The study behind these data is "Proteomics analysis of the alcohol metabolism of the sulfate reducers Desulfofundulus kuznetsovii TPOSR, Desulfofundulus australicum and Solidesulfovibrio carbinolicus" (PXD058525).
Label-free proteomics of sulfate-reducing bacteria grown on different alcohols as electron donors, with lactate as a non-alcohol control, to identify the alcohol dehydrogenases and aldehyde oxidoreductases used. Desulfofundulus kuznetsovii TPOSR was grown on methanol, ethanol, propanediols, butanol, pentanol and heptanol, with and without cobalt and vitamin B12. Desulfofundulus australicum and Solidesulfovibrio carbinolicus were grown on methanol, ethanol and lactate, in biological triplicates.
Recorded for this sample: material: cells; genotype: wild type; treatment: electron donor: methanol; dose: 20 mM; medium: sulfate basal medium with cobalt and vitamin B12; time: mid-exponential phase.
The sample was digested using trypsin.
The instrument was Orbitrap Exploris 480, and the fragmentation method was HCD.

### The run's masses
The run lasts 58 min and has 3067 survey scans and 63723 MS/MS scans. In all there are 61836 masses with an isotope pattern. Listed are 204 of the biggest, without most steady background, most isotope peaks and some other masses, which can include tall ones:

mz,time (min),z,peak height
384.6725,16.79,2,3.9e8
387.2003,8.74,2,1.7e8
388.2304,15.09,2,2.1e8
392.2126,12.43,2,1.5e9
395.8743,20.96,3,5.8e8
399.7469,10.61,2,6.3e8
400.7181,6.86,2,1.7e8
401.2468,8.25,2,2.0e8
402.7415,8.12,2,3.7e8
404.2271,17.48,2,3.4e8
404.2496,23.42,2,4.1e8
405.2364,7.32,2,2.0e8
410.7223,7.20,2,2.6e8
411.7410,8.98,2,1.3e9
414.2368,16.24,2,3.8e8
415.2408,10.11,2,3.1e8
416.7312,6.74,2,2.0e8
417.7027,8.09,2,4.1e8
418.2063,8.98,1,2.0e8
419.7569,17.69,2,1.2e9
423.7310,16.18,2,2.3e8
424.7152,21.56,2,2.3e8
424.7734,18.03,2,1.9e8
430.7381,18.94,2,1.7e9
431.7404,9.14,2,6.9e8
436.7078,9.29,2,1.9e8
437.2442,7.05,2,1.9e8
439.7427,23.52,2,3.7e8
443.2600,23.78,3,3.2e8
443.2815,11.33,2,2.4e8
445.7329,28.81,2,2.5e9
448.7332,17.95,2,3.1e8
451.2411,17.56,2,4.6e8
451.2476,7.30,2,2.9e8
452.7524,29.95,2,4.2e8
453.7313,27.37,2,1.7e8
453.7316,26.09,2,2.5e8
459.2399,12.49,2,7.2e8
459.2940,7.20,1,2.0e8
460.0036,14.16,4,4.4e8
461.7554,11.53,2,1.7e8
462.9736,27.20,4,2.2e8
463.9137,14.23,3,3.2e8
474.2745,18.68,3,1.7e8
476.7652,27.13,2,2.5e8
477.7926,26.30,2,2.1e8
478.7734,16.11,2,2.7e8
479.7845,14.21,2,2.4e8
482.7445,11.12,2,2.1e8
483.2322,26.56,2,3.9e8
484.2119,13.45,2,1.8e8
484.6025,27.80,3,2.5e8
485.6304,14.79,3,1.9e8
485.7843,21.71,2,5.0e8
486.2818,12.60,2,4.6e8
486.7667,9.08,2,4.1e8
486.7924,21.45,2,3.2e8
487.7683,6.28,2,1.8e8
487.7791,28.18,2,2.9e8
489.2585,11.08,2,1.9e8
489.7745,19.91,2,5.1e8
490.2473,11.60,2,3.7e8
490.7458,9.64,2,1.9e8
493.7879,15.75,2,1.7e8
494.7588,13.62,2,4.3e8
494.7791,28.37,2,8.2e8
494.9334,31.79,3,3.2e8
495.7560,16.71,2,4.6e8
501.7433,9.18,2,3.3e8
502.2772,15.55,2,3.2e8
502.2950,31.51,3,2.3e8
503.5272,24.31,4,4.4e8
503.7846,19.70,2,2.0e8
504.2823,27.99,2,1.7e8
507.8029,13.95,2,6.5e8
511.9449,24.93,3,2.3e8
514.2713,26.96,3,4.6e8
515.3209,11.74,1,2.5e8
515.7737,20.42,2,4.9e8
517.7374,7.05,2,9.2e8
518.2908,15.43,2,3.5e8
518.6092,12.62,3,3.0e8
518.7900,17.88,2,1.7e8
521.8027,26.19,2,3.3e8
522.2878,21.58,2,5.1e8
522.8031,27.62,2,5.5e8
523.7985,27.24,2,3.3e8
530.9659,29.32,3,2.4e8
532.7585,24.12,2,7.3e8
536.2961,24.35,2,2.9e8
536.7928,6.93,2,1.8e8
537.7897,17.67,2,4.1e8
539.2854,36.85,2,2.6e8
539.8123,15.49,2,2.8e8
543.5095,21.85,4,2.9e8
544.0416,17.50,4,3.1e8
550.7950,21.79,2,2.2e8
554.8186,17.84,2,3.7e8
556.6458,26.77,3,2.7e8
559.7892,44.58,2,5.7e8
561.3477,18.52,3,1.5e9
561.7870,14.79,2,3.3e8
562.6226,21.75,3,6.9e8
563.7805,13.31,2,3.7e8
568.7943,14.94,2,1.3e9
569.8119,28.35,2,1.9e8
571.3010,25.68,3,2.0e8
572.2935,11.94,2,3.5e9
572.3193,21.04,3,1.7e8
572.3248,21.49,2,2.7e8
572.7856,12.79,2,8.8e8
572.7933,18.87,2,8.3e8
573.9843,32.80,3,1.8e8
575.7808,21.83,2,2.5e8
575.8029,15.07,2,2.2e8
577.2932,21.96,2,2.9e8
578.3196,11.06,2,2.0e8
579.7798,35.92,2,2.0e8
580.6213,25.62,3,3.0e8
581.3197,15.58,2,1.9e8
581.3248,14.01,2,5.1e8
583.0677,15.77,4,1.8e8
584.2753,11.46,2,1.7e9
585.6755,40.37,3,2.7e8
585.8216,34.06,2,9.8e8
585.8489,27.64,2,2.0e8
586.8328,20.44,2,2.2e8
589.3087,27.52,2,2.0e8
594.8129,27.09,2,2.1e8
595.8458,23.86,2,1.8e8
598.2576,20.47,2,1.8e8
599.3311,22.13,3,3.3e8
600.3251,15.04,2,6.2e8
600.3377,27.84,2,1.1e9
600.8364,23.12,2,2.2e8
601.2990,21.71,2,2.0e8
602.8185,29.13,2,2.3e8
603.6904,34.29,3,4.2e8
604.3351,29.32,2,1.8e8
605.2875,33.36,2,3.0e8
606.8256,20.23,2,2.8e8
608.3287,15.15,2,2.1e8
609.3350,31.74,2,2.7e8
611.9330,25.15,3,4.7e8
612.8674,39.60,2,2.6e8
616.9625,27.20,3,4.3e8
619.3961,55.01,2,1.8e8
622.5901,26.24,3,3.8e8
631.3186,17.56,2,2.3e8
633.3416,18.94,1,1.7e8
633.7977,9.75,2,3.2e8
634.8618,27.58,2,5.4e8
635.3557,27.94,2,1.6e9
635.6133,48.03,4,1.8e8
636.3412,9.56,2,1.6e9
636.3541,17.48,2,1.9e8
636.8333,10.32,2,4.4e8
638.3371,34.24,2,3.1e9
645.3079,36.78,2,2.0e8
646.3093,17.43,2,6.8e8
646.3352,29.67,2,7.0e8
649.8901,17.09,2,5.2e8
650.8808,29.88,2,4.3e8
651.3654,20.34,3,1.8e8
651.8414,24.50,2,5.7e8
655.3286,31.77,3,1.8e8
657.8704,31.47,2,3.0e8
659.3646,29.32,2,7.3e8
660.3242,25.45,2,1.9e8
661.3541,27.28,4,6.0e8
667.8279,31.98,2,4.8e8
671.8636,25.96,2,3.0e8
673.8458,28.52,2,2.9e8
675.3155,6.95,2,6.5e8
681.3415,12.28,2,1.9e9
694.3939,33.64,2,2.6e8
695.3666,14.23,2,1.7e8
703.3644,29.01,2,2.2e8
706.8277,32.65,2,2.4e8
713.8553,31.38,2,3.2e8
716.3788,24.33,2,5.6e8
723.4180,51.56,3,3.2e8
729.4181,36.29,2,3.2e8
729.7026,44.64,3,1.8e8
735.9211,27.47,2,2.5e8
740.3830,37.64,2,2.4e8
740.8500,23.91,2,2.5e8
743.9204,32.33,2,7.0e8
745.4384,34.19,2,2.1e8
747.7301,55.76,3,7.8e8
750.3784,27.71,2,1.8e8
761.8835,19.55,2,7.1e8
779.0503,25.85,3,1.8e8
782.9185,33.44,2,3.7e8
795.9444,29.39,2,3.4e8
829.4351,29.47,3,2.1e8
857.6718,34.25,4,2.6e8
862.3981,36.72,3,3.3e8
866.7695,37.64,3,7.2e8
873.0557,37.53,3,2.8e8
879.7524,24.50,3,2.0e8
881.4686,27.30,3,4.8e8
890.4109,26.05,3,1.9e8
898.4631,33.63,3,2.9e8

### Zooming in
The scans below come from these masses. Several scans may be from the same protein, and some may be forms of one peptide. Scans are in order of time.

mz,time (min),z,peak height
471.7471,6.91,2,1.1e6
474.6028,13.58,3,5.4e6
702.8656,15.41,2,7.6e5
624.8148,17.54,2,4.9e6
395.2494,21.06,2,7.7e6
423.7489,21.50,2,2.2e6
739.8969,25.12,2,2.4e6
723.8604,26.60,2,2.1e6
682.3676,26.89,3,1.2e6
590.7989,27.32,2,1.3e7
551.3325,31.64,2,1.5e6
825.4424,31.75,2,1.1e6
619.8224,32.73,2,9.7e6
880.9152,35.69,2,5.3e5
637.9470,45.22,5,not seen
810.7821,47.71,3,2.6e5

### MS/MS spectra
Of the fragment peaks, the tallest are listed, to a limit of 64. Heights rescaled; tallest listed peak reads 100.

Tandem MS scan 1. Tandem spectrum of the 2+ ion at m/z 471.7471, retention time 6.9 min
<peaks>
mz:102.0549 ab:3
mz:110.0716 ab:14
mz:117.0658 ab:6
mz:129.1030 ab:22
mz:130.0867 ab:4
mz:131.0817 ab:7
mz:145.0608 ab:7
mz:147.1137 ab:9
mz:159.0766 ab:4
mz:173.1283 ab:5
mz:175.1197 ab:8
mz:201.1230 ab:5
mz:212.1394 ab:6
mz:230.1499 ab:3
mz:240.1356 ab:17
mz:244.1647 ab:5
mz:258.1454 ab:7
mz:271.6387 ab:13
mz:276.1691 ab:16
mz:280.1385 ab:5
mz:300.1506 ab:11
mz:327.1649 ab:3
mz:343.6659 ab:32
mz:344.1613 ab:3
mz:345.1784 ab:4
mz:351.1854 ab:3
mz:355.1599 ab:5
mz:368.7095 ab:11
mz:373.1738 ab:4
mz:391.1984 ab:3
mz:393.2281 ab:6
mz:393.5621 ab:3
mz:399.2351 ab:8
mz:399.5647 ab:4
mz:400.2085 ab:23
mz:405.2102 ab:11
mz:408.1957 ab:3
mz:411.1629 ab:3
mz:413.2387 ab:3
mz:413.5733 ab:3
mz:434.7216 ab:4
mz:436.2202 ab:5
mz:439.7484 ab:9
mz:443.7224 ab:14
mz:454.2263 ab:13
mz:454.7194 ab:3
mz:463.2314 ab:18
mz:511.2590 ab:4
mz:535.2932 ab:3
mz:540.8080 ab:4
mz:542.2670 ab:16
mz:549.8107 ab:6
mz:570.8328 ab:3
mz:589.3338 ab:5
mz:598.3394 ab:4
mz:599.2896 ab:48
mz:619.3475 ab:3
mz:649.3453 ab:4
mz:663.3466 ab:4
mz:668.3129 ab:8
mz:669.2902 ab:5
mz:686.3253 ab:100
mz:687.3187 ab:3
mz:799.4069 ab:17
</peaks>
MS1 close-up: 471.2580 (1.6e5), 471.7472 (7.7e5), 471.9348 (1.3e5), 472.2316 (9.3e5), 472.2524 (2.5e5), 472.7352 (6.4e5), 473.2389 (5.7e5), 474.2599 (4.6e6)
Ions assigned:
immonium H	110.07
y1-H2O	129.10
y1-NH3	130.09
y1	147.11
y2-CH4SO	230.15
b3	280.14
b4	408.20
y8++	436.22
parent-NH3++	463.23
y5	535.29
b7	649.35
y6	663.35
Ranked matches:
1. AAHQAGLM[+15.9949]K | weak, 55%
Apparently also in the isolation window: GSLSGHETR [z=2] - b2 145.06, y1 175.12, b3 258.15, b4 345.18, y3 405.21, y4 542.27, y5 599.29, y7 799.41

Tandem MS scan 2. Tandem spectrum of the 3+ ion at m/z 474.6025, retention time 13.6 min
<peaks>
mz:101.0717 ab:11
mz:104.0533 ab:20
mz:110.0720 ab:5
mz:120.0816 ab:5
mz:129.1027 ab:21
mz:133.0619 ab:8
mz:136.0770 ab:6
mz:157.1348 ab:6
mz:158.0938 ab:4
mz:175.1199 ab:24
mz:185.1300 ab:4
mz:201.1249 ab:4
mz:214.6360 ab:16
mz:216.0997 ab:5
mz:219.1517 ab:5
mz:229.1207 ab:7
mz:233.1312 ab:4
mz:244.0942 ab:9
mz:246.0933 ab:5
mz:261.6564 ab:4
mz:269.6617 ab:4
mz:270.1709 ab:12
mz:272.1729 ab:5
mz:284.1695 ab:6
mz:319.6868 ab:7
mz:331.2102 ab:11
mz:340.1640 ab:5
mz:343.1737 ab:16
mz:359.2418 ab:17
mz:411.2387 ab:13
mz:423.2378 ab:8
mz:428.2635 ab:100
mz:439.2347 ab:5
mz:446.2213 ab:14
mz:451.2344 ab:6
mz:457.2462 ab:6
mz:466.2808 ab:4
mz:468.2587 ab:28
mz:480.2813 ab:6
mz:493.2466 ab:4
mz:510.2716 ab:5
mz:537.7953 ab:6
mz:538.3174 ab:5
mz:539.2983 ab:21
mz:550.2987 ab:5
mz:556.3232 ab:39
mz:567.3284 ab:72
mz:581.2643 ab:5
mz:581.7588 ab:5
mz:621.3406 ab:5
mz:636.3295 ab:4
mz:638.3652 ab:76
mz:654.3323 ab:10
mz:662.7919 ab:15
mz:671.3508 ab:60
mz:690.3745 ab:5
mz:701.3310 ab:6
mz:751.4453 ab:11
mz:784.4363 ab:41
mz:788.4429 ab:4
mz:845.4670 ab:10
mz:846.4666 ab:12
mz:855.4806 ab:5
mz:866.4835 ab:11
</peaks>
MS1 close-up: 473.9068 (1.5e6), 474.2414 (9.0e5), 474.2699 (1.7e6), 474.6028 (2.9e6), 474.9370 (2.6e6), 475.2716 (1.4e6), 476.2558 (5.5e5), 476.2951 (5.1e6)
Ions assigned:
immonium Q	101.07
internal AI-CO	157.13
y1-NH3	158.09
y1	175.12
internal AI	185.13
internal ID-CO	201.12
y4++	214.64
internal DQ-CO	216.10
internal ID	229.12
internal DQ	244.09
b6++	284.17
b7++	319.69
y3	331.21
internal PAGN	340.16
y4-NH3	411.24
y4	428.26
internal PAGNV	439.23
b5-NH3	451.23
b5	468.26
internal PAGNVA	510.27
y5-NH3	539.30
b6-NH3	550.30
y5	556.32
b6	567.33
b7-NH3	621.34
b7	638.37
y6	671.35
b8	751.45
y7	784.44
y8	855.48
b9	866.48
Ranked matches:
1. KPAGNVAIDQPGVR | very strong, 99%

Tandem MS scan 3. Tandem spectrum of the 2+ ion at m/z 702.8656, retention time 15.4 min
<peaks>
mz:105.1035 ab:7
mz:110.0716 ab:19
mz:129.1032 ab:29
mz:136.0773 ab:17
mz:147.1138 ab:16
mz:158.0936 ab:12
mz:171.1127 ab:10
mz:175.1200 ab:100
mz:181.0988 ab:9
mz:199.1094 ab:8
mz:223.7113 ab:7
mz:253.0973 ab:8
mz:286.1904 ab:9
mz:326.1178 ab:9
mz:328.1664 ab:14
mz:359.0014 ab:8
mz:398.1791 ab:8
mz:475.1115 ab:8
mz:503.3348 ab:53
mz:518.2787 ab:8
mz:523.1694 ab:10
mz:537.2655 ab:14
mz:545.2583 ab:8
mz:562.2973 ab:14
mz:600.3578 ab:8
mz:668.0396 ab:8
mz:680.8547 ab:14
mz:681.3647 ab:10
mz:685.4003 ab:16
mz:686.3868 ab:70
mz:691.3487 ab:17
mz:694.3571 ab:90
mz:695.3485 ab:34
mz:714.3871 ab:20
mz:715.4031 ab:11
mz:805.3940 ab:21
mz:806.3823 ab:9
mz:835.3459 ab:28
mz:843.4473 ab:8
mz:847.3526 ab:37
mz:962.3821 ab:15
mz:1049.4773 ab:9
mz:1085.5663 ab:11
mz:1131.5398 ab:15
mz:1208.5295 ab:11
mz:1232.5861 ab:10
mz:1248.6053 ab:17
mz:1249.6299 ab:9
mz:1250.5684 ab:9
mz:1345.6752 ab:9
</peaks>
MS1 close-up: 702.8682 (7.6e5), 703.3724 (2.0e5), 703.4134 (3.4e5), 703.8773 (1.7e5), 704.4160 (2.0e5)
Ions assigned:
immonium Y	136.08
y1-NH3	158.09
y1	175.12
b4	562.30
y5	600.36
b5	691.35
parent-NH3++	694.36
y6	714.39
b6	805.39
y7	843.45
y9	1085.57
b9	1131.54
y10	1248.61
Ranked matches:
1. RYLEENPTQVR | very strong, 99%

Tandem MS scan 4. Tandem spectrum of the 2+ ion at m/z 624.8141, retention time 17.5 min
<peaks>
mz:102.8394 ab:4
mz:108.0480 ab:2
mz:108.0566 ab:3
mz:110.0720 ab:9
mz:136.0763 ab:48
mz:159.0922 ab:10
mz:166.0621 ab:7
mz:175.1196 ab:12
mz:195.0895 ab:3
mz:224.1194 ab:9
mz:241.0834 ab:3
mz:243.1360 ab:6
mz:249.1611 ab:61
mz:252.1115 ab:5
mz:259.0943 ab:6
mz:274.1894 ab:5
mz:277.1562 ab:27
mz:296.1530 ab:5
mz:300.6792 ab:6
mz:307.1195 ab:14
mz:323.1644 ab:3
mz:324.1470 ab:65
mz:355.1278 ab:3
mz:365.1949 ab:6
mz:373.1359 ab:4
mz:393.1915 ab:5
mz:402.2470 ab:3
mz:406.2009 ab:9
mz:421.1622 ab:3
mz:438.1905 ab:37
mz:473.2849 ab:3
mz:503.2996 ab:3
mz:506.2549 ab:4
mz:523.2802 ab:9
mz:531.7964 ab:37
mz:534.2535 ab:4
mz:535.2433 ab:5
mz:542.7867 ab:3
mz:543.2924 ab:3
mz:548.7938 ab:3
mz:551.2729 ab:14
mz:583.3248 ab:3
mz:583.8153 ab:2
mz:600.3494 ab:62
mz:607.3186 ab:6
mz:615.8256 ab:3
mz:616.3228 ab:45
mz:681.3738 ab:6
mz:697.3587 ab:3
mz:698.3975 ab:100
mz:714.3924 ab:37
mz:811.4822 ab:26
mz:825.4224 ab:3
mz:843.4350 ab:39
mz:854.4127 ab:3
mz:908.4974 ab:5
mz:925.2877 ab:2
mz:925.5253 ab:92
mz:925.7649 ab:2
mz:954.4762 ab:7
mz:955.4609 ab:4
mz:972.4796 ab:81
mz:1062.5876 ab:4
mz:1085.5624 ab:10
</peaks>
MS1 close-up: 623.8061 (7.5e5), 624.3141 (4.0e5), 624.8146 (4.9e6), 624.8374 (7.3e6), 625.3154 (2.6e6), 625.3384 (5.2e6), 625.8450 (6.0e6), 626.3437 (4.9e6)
Relative to scan 3, this peptide measures about 156.10 Da lighter. Recurring here: that scan's y1, y5, y6, y7 and y9. Shifted by that mass: scan 3's b4 to 406.20 (b3 here), b5 to 535.24 (b4 here).
Ions assigned:
immonium Y	136.08
y1	175.12
internal EE-H2O	241.08
internal LE	243.14
a2	249.16
internal EE	259.09
y2	274.19
b2	277.16
y5++	300.68
internal EEN-H2O	355.13
internal EEN	373.14
y3	402.25
b3	406.20
y4	503.30
b4	535.24
y9++	543.29
y5-NH3	583.32
y5	600.35
y6-NH3	697.36
y6	714.39
y7-H2O	825.42
y7	843.44
y8-H2O	954.48
y8-NH3	955.46
y8	972.48
y9	1085.56
Ranked matches:
1. YLEENPTQVR | strong, 90%
Apparently also in the isolation window: WHNIPQGQLR [z=2] - b2 324.15, b3 438.19, y4 473.28, b4 551.27, y6 698.40, y7 811.48, y8 925.53, y9 1062.59

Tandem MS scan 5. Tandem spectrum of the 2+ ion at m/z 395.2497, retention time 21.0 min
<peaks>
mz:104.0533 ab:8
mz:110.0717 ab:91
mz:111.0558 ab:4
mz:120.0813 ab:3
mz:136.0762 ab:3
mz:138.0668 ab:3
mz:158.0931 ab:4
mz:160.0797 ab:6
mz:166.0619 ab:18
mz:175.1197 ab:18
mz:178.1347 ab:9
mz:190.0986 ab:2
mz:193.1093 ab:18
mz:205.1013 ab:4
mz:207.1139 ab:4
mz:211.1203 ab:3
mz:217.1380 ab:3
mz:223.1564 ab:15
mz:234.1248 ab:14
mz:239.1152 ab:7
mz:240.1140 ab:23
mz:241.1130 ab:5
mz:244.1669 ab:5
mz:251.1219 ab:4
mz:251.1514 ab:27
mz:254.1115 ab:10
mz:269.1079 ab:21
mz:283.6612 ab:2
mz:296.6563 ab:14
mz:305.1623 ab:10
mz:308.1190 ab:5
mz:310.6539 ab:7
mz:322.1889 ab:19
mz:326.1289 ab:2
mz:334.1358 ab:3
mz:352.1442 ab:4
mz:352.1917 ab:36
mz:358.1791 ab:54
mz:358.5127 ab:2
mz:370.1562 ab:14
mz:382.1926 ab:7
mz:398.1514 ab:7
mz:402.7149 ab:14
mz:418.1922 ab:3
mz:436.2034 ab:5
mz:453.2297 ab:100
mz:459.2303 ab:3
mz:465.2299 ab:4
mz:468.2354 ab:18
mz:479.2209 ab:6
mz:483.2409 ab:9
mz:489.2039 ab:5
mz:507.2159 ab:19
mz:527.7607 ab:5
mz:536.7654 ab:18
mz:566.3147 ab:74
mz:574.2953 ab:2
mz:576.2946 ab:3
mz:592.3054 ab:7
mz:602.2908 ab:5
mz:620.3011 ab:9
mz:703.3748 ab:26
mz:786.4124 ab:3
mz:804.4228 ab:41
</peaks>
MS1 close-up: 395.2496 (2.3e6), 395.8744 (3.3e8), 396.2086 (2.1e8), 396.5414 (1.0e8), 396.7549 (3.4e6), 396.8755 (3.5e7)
Ions assigned:
immonium Y	136.08
a2	207.11
y2	244.17
Ranked matches:
1. AYVLVPK | weak, 60%
Apparently also in the isolation window: LHMTHIMFR [z=3] - y1 175.12, b2 251.15, y2 322.19, b3 382.19, y3 453.23, b4 483.24, y4 566.31, b5 620.30, y5 703.37, y6 804.42

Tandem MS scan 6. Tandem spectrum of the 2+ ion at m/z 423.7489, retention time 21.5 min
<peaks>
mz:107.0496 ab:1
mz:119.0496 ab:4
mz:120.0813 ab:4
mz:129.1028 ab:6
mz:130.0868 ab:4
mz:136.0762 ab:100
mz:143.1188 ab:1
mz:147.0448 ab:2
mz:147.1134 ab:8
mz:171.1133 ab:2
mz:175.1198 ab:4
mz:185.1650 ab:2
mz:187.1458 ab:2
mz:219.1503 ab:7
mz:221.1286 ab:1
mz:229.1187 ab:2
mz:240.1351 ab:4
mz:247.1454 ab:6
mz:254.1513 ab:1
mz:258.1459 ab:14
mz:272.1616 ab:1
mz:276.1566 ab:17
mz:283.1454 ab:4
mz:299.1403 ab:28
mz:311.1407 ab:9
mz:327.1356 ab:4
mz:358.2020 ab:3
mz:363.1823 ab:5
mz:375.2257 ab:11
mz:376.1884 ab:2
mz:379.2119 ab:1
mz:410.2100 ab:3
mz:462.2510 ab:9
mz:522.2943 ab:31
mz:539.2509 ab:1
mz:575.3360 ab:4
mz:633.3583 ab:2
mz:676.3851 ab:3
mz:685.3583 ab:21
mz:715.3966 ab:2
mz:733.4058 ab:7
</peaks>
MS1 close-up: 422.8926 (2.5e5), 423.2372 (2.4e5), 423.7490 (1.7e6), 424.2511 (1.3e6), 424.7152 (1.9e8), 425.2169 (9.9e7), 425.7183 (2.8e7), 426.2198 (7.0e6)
Ions assigned:
a2	143.12
b2	171.11
y1	175.12
b3-H2O	254.15
b3	272.16
y7-H2O++	358.20
y3	363.18
y4	462.25
y5	575.34
y6	676.39
y7-H2O	715.40
y7	733.41
Ranked matches:
1. LGTLVMGR | strong, 90%

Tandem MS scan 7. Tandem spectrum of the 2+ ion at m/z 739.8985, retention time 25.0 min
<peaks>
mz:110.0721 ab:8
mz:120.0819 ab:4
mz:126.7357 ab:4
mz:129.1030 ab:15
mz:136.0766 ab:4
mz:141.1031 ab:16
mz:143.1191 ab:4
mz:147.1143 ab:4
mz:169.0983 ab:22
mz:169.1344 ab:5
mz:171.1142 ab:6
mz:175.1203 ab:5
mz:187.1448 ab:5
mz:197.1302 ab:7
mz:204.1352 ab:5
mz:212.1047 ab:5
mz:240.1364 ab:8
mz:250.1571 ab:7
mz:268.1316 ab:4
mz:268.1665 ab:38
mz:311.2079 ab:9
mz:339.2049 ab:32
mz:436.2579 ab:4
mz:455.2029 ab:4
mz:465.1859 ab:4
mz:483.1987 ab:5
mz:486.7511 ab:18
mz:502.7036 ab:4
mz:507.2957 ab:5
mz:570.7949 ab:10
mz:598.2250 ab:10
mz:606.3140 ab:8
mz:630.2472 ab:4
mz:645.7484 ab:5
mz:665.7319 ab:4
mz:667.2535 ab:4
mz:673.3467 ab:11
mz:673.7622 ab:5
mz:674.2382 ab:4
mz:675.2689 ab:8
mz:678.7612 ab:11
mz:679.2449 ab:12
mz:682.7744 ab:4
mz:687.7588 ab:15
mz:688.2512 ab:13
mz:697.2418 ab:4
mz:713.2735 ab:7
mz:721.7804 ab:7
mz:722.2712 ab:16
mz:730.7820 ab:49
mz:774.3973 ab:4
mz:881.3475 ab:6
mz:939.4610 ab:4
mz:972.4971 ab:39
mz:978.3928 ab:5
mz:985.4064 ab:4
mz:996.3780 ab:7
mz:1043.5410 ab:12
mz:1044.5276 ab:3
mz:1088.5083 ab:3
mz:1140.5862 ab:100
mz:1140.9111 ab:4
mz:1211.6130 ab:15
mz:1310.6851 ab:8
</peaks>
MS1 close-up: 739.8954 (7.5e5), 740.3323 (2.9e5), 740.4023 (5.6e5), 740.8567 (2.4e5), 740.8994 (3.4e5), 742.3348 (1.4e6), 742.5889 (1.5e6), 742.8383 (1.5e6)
Ions assigned:
a2	141.10
internal VA-CO	143.12
b2	169.10
internal PV-CO	169.13
internal VA	171.11
y1	175.12
internal PV	197.13
internal APA	240.14
b3-H2O	250.16
b3	268.17
a4	311.21
b4	339.20
b5	436.26
y8++	486.75
b6	507.30
y10++	570.79
y11++	606.31
y5	673.35
y6	774.40
y8	972.50
y9	1043.54
y10	1140.59
y11	1211.61
y12	1310.69
Ranked matches:
1. APVAPAPTTPWNTR | very strong, 99%

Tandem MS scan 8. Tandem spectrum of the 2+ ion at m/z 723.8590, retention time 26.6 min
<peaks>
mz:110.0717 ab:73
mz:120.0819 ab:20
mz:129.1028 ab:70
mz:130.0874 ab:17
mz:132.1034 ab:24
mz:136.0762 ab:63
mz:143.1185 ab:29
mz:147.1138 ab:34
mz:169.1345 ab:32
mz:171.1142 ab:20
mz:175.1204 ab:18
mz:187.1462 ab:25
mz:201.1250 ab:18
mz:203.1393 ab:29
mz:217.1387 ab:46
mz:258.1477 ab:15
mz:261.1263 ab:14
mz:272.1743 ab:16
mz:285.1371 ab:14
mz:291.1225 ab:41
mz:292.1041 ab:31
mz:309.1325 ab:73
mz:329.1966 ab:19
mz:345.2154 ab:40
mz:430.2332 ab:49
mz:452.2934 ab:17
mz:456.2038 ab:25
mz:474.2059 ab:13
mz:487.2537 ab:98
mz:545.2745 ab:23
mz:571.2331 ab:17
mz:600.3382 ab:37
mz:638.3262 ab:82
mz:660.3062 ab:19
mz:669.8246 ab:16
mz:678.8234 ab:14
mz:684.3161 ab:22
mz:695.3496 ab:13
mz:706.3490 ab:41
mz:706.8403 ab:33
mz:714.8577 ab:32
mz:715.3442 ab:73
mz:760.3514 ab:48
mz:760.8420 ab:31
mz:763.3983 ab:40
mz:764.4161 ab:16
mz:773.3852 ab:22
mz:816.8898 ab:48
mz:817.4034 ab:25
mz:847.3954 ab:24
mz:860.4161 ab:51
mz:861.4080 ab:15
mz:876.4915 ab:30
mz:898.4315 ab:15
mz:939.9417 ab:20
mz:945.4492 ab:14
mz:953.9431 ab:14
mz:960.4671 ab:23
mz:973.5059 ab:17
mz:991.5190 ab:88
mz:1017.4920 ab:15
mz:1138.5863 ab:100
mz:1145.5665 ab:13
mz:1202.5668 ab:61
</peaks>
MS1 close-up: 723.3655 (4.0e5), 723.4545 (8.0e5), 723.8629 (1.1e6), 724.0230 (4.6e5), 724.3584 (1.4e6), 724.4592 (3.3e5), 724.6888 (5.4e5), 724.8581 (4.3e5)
Ions assigned:
immonium H	110.07
immonium F	120.08
y1-H2O	129.10
y1-NH3	130.09
immonium Y	136.08
internal LG-CO	143.12
y1	147.11
internal LG	171.11
y2-H2O	258.15
internal HF	285.14
b3-H2O	291.12
b3-NH3	292.10
b3	309.13
y4	430.23
b4	456.20
y5	487.25
b5	571.23
y6	600.34
y11++	638.33
b6	684.32
y12++	695.35
parent-H2O++	714.86
parent-NH3++	715.34
y7	763.40
y8	876.49
b8	960.47
y9-H2O	973.51
y9	991.52
b9	1017.49
y10	1138.59
Ranked matches:
1. GNHFDLYLGPGEK | very strong, 99%

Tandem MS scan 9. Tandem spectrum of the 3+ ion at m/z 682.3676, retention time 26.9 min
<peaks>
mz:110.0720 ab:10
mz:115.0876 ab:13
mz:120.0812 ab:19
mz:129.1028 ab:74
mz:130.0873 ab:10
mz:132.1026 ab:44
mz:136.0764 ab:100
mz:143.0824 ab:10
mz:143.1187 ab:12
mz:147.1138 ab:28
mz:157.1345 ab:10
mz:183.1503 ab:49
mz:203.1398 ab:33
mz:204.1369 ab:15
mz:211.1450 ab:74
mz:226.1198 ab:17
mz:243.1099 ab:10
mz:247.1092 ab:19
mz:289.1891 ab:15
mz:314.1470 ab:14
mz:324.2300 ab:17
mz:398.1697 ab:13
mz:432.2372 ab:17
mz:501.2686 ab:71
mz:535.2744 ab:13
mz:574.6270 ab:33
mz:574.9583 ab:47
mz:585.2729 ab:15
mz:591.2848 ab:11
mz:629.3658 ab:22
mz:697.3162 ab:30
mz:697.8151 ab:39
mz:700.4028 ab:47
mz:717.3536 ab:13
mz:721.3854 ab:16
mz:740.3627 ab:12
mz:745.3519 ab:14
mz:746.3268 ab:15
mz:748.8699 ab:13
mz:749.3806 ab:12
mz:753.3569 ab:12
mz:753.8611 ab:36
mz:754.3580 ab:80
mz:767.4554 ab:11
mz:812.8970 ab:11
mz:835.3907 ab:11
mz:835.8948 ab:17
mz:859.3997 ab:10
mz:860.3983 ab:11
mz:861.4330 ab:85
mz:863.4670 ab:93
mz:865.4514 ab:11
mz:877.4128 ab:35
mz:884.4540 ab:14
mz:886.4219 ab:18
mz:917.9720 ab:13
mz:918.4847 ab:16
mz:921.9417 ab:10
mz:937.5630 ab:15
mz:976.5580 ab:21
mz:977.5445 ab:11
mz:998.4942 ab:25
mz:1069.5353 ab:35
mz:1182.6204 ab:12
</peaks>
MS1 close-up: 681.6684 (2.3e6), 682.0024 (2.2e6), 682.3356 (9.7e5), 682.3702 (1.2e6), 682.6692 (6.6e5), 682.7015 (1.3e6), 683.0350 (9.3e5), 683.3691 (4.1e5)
Ions assigned:
internal AA-CO	115.09
y1-H2O	129.10
y1-NH3	130.09
immonium Y	136.08
internal AA	143.08
y1	147.11
a2	183.15
b2	211.15
internal PQ	226.12
y3	289.19
b3	324.23
internal PQGD	398.17
y8++	432.24
y5	501.27
y16+++	574.63
y16+++ isotope	574.96
y6	629.37
y7	700.40
b7	721.39
y14-NH3++	740.36
y14++	748.87
y16++	861.43
y8	863.47
b8	884.45
y17++	917.97
y9	976.56
b9	998.49
b10	1069.54
b11	1182.62
Ranked matches:
1. LPLPQGDYNAIYAKPDAAK | very strong, 98%

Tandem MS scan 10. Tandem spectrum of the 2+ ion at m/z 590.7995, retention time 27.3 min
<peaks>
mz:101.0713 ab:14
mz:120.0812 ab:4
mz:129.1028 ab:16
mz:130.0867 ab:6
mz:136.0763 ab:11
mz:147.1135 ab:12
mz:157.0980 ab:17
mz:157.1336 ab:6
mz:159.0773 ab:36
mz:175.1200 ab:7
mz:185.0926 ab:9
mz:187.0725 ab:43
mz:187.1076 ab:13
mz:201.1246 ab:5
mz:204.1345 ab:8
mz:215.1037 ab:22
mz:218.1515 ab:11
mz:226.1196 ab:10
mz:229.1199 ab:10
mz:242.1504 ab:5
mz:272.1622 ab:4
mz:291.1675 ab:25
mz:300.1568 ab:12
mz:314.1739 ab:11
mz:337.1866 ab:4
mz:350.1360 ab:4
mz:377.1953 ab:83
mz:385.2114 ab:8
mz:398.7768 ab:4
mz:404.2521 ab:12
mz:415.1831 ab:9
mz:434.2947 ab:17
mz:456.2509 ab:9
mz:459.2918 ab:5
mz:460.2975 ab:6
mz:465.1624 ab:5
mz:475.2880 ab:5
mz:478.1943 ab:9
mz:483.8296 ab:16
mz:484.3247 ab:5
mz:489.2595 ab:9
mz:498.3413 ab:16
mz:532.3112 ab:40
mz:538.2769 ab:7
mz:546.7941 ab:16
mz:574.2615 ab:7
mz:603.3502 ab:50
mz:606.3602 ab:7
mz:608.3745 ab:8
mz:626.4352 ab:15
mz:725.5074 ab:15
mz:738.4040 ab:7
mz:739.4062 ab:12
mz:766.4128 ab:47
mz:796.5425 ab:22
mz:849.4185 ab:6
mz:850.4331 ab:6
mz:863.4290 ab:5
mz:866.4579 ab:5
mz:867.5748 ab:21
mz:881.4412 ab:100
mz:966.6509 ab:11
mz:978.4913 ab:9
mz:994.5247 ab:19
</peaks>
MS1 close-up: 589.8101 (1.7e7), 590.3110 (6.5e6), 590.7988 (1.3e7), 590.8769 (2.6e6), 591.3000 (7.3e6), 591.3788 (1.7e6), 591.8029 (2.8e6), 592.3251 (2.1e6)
Ions assigned:
y1-H2O	129.10
y1-NH3	130.09
immonium Y	136.08
y1	147.11
a2	159.08
b2	187.07
y2-NH3	187.11
internal LS	201.12
y2	204.13
internal ID	229.12
internal GAL	242.15
a3	272.16
y3	291.17
b3	300.16
internal DYA	350.14
y4	404.25
b4	415.18
y5	475.29
y6	532.31
y7	603.35
y8	766.41
y9-H2O	863.43
y9	881.44
y10	994.52
Ranked matches:
1. DAIDYAGALSGK | very strong, 99%
Apparently also in the isolation window: DVVAAVKPLLR [z=2] - y1 175.12, b2 215.10, b3 314.17, b4 385.21, b5 456.25, y4 498.34, y5 626.44, y6 725.51, y7 796.54, y9 966.65

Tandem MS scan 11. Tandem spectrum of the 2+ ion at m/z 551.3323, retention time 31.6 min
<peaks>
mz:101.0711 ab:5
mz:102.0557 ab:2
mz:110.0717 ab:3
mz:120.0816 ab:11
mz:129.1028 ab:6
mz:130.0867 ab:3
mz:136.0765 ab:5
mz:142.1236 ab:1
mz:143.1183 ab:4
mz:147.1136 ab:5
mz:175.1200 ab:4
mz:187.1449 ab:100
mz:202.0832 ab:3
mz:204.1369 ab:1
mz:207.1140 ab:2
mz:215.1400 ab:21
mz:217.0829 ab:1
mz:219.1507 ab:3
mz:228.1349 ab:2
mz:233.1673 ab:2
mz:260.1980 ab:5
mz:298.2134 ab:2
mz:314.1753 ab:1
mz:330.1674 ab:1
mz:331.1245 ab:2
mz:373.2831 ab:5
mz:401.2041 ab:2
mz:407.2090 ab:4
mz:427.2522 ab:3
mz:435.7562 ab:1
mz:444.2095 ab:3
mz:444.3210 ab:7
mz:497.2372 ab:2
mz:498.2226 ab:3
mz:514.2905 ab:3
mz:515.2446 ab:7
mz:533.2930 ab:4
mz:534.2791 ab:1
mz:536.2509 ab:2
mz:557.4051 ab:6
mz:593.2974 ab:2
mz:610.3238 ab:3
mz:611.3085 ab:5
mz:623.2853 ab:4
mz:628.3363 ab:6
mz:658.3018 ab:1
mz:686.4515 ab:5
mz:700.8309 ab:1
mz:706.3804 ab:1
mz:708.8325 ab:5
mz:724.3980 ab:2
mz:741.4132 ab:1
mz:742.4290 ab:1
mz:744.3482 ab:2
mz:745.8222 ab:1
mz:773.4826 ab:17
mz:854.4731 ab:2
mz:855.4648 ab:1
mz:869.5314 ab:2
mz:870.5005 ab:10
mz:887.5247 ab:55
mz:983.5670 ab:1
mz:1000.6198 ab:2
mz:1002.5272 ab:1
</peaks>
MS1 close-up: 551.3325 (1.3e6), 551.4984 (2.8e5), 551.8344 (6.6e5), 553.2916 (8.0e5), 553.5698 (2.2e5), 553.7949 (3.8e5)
Ions assigned:
immonium E	102.06
y1-H2O	129.10
y1-NH3	130.09
y1	147.11
a2	187.14
internal NS	202.08
b2	215.14
internal SE	217.08
internal LN	228.13
y2	260.20
internal LAL	298.21
internal ELA	314.18
internal SEL	330.17
internal NSE	331.12
y3	373.28
internal SELA	401.20
y8-NH3++	435.76
internal LNSE	444.21
y4	444.32
y5	557.41
y6	686.45
y7	773.48
y8-NH3	870.50
y8	887.52
Ranked matches:
1. TLNSELALLK | very strong, 99%

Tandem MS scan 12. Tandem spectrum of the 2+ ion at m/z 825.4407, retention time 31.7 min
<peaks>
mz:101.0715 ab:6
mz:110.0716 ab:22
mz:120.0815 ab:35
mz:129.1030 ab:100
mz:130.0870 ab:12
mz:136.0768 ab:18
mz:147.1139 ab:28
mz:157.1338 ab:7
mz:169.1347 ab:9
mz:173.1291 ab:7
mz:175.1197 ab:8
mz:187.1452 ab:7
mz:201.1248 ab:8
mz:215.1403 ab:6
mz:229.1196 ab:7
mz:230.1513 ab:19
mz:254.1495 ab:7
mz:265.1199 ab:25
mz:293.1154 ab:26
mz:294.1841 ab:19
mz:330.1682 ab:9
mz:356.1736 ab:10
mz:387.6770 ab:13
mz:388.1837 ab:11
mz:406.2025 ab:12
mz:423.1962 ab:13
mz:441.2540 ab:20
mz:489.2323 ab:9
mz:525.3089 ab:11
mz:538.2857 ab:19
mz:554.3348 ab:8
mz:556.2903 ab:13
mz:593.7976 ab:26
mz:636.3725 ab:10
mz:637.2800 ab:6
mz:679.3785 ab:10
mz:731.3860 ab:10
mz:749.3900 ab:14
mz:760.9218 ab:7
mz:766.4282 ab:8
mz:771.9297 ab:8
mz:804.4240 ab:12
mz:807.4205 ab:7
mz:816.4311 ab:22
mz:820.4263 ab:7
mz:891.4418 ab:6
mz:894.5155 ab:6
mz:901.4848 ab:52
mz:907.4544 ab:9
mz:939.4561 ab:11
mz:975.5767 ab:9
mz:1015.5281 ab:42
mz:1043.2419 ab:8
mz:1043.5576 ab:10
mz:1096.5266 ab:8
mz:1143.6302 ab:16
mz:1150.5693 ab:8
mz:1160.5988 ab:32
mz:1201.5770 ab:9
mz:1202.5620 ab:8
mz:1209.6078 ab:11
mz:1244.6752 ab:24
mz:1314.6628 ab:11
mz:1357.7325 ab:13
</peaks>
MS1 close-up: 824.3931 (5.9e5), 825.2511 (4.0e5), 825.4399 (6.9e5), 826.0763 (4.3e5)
Ions assigned:
immonium F	120.08
y1-H2O	129.10
y1-NH3	130.09
immonium Y	136.08
y1	147.11
internal LT-CO	187.15
internal LT	215.14
internal TK	230.15
a2	265.12
b2	293.12
y2	294.18
b3-H2O	388.18
b3	406.20
y3	441.25
b4-H2O	489.23
y4	554.33
y11++	679.38
b6-H2O	731.39
b6	749.39
y12++	760.92
y6	804.42
parent-H2O++	816.43
y7	901.48
y8	1015.53
b9	1096.53
y9	1143.63
b10	1209.61
y10	1244.68
y11	1357.73
Ranked matches:
1. EYLTKNPSYIFFK | very strong, 99%

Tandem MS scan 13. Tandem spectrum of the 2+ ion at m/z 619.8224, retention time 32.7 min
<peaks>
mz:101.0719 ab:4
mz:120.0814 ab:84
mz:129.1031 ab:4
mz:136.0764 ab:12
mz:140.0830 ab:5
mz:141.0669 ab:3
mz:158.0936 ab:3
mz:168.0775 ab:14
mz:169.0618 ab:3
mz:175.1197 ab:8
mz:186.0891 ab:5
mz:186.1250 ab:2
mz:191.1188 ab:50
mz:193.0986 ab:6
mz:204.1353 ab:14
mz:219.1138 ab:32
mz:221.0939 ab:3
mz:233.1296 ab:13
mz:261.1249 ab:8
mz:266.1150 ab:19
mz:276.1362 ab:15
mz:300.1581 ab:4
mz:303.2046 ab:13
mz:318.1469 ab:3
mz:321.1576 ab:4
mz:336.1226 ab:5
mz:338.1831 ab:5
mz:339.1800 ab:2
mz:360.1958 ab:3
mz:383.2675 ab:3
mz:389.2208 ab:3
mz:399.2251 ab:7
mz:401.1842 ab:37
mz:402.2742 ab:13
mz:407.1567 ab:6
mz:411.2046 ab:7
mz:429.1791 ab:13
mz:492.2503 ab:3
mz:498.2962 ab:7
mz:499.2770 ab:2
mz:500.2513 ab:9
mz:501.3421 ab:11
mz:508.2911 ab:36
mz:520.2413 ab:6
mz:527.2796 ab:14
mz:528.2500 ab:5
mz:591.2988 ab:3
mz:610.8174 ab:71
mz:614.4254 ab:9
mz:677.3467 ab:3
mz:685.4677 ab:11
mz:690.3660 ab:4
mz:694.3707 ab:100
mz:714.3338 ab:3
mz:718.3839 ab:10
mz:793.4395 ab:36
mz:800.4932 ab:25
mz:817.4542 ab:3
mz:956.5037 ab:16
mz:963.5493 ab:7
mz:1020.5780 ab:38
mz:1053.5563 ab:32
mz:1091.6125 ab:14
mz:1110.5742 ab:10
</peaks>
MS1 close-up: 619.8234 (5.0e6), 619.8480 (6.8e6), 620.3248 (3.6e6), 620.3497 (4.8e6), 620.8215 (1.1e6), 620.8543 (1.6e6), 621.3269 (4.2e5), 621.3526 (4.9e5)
Ions assigned:
a1	101.07
immonium Y	136.08
a2	158.09
b2-H2O	168.08
b2-NH3	169.06
y1	175.12
b2	186.09
internal PY-CO	233.13
internal PY	261.12
b3-NH3	266.12
internal GPY	318.15
y2-NH3	321.16
y2	338.18
internal PYV	360.20
b4-NH3	429.18
y4	508.29
y8++	527.28
b5-NH3	528.25
parent-H2O++	610.82
y5-NH3	677.35
y5	694.37
b6-NH3	714.33
y6	793.44
y7	956.50
y8	1053.56
y9	1110.57
Ranked matches:
1. QGPYVWGIYR | very strong, 99%
Apparently also in the isolation window: FAGYDALVVVGK [z=2] - y2 204.14, b2 219.11, b3 276.14, y3 303.20, y4 402.27, y5 501.34, y6 614.43, y7 685.47, y8 800.49, y9 963.55, y10 1020.58, y11 1091.61

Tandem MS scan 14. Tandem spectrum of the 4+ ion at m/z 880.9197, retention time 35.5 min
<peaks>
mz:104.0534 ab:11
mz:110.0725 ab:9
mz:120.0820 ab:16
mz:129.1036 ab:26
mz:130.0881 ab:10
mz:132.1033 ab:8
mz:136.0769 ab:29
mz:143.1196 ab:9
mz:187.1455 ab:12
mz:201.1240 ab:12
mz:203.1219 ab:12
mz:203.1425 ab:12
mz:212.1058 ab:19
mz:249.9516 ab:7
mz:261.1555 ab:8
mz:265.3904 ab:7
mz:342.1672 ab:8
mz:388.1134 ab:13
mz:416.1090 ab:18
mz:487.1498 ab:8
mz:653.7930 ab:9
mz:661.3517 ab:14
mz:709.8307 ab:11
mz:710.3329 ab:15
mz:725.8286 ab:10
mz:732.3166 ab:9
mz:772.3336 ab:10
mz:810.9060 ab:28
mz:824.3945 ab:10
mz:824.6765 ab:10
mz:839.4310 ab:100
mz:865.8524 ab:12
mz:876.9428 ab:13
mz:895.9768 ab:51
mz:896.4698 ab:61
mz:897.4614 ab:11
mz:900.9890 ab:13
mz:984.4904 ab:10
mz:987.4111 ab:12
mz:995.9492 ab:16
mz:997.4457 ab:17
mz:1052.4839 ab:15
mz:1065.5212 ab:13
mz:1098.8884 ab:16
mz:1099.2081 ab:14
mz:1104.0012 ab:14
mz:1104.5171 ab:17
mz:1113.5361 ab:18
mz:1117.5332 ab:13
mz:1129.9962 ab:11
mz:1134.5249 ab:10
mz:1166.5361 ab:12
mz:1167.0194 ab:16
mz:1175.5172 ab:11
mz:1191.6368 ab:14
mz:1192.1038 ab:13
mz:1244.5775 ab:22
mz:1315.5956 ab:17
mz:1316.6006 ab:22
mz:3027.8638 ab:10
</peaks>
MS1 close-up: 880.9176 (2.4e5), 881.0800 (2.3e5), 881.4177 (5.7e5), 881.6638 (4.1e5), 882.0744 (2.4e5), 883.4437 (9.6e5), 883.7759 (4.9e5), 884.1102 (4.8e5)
Ions assigned: no assignments
Ranked matches: none found

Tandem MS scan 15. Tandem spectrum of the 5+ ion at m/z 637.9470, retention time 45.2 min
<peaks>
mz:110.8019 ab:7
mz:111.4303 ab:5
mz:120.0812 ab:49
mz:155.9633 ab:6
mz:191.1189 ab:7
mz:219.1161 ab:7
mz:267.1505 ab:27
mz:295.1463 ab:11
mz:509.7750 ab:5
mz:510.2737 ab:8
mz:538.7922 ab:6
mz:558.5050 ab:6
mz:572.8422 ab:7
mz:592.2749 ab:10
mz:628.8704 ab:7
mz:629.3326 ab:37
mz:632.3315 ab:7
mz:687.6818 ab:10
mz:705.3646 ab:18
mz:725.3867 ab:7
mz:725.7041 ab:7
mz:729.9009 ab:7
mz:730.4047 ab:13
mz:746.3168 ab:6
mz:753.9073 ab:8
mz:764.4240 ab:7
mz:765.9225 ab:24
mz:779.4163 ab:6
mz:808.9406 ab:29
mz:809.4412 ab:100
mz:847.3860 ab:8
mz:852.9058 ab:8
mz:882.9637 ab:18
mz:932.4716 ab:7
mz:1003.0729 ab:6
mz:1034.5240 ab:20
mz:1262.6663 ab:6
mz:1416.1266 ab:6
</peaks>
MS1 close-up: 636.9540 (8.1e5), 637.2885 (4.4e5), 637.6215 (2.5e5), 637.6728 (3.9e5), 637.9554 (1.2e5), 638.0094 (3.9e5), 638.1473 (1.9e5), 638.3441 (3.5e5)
Ions assigned: no assignments
Ranked matches: not identified

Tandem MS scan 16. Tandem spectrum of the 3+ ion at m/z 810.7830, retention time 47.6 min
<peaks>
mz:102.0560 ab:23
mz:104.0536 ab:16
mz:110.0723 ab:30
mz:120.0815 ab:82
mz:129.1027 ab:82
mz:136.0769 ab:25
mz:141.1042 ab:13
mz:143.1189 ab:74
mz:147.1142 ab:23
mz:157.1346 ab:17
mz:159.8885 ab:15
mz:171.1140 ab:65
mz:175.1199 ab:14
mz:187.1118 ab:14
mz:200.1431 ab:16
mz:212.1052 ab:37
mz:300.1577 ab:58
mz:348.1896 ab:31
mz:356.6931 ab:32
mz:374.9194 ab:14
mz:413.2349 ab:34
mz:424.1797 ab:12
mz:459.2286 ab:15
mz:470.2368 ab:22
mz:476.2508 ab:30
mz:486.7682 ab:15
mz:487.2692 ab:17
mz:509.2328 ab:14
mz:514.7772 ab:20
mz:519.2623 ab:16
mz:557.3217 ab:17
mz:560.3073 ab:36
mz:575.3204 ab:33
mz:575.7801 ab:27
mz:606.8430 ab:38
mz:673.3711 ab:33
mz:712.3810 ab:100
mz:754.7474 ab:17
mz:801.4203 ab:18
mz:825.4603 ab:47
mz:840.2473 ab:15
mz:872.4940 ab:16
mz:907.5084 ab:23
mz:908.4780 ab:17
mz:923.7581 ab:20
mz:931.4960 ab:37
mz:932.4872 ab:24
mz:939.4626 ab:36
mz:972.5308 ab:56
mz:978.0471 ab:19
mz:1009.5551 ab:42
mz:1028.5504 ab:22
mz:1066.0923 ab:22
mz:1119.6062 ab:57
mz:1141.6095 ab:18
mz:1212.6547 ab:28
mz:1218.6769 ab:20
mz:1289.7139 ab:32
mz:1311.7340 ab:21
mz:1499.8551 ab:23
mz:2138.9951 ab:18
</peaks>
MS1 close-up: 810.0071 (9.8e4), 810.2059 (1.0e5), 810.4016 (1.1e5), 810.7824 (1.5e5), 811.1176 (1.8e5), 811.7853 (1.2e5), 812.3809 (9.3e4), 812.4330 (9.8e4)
Ions assigned:
immonium E	102.06
immonium H	110.07
immonium F	120.08
y1-H2O	129.10
a2	143.12
y1	147.11
b2	171.11
y2-NH3	187.11
b3	300.16
y4	348.19
y7++	356.69
b4	413.23
y5-NH3	459.23
y5	476.25
y9++	486.77
y9++ isotope	487.27
b10++	514.78
y10++	560.31
y6	575.32
b12++	606.84
y7	712.38
y8	825.46
y17++	907.51
b9	931.50
y9	972.53
b18++	978.05
y19++	1009.56
b10	1028.55
y20++	1066.09
y10	1119.61
b12	1212.65
y11	1218.68
y12	1289.71
b13	1311.73
y14	1499.86
Ranked matches:
1. GLELGFAKDPIAVFFLHVQGSGK | very strong, 99%

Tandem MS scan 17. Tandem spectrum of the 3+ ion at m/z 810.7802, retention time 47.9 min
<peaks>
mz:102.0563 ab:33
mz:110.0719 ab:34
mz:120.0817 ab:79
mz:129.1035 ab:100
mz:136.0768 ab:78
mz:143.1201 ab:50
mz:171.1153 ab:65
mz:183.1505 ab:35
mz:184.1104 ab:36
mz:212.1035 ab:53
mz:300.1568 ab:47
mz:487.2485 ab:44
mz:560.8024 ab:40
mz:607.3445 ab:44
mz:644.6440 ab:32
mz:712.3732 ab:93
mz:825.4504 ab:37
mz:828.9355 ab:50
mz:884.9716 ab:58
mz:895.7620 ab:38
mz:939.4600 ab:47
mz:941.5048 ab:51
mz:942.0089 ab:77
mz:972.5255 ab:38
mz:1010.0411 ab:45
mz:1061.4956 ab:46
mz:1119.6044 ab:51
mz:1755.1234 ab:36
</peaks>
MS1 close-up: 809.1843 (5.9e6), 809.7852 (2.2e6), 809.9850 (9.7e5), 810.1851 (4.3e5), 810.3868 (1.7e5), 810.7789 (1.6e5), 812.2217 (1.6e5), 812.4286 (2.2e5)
The same precursor as scan 16 and at about the same time. Shared peaks include that scan's b2, b3, y7, y8, y9 and y10.
Ions assigned:
immonium E	102.06
immonium H	110.07
immonium F	120.08
y1-H2O	129.10
a2	143.12
b2	171.12
b3	300.16
y7	712.37
y8	825.45
y9	972.53
y10	1119.60
Ranked matches:
1. GLELGFAKDPIAVFFLHVQGSGK | strong, 90%

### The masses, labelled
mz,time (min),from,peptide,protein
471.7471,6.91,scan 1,AAHQAGLM[+15.9949]K (uncertain),"peptidoglycan lytic exotransglycosylase (A0A4P6HIS2), if the peptide is right"
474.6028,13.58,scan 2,KPAGNVAIDQPGVR,peptidoglycan lytic exotransglycosylase (A0A4P6HIS2)
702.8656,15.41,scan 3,RYLEENPTQVR,peptidoglycan lytic exotransglycosylase (A0A4P6HIS2)
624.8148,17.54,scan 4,YLEENPTQVR,peptidoglycan lytic exotransglycosylase (A0A4P6HIS2)
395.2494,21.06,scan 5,AYVLVPK (uncertain),"peptidoglycan lytic exotransglycosylase (A0A4P6HIS2), if the peptide is right"
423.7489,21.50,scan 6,LGTLVMGR,Sensory/regulatory protein RpfC (A0A4V0YQE0)
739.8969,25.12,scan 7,APVAPAPTTPWNTR,peptidoglycan lytic exotransglycosylase (A0A4P6HIS2)
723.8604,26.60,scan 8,GNHFDLYLGPGEK,peptidoglycan lytic exotransglycosylase (A0A4P6HIS2)
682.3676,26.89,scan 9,LPLPQGDYNAIYAKPDAAK,Sensory/regulatory protein RpfC (A0A4V0YQE0)
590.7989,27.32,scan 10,DAIDYAGALSGK,peptidoglycan lytic exotransglycosylase (A0A4P6HIS2)
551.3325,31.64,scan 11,TLNSELALLK,Sensory/regulatory protein RpfC (A0A4V0YQE0)
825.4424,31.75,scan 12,EYLTKNPSYIFFK,peptidoglycan lytic exotransglycosylase (A0A4P6HIS2)
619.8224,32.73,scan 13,QGPYVWGIYR,peptidoglycan lytic exotransglycosylase (A0A4P6HIS2)
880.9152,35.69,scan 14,unlabelled,-
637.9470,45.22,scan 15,unlabelled,-
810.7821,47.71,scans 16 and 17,GLELGFAKDPIAVFFLHVQGSGK,peptidoglycan lytic exotransglycosylase (A0A4P6HIS2)

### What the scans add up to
- Scans 2, 3, 4, 7, 8, 10, 12, 13, 16 and 17: 9 peptides of peptidoglycan lytic exotransglycosylase (C3Y92_03270, A0A4P6HIS2, Solidesulfovibrio carbinolicus). These scans cover residues 60-73, 101-114, 171-180, 192-226, 273-296 and 363-375 of its 395 residues. Scans 1 and 5 may belong here too.
- Scans 6, 9 and 11: 3 peptides of Sensory/regulatory protein RpfC (C3Y92_01435, A0A4V0YQE0, Solidesulfovibrio carbinolicus). These scans cover residues 205-212, 647-665 and 825-834 of its 939 residues.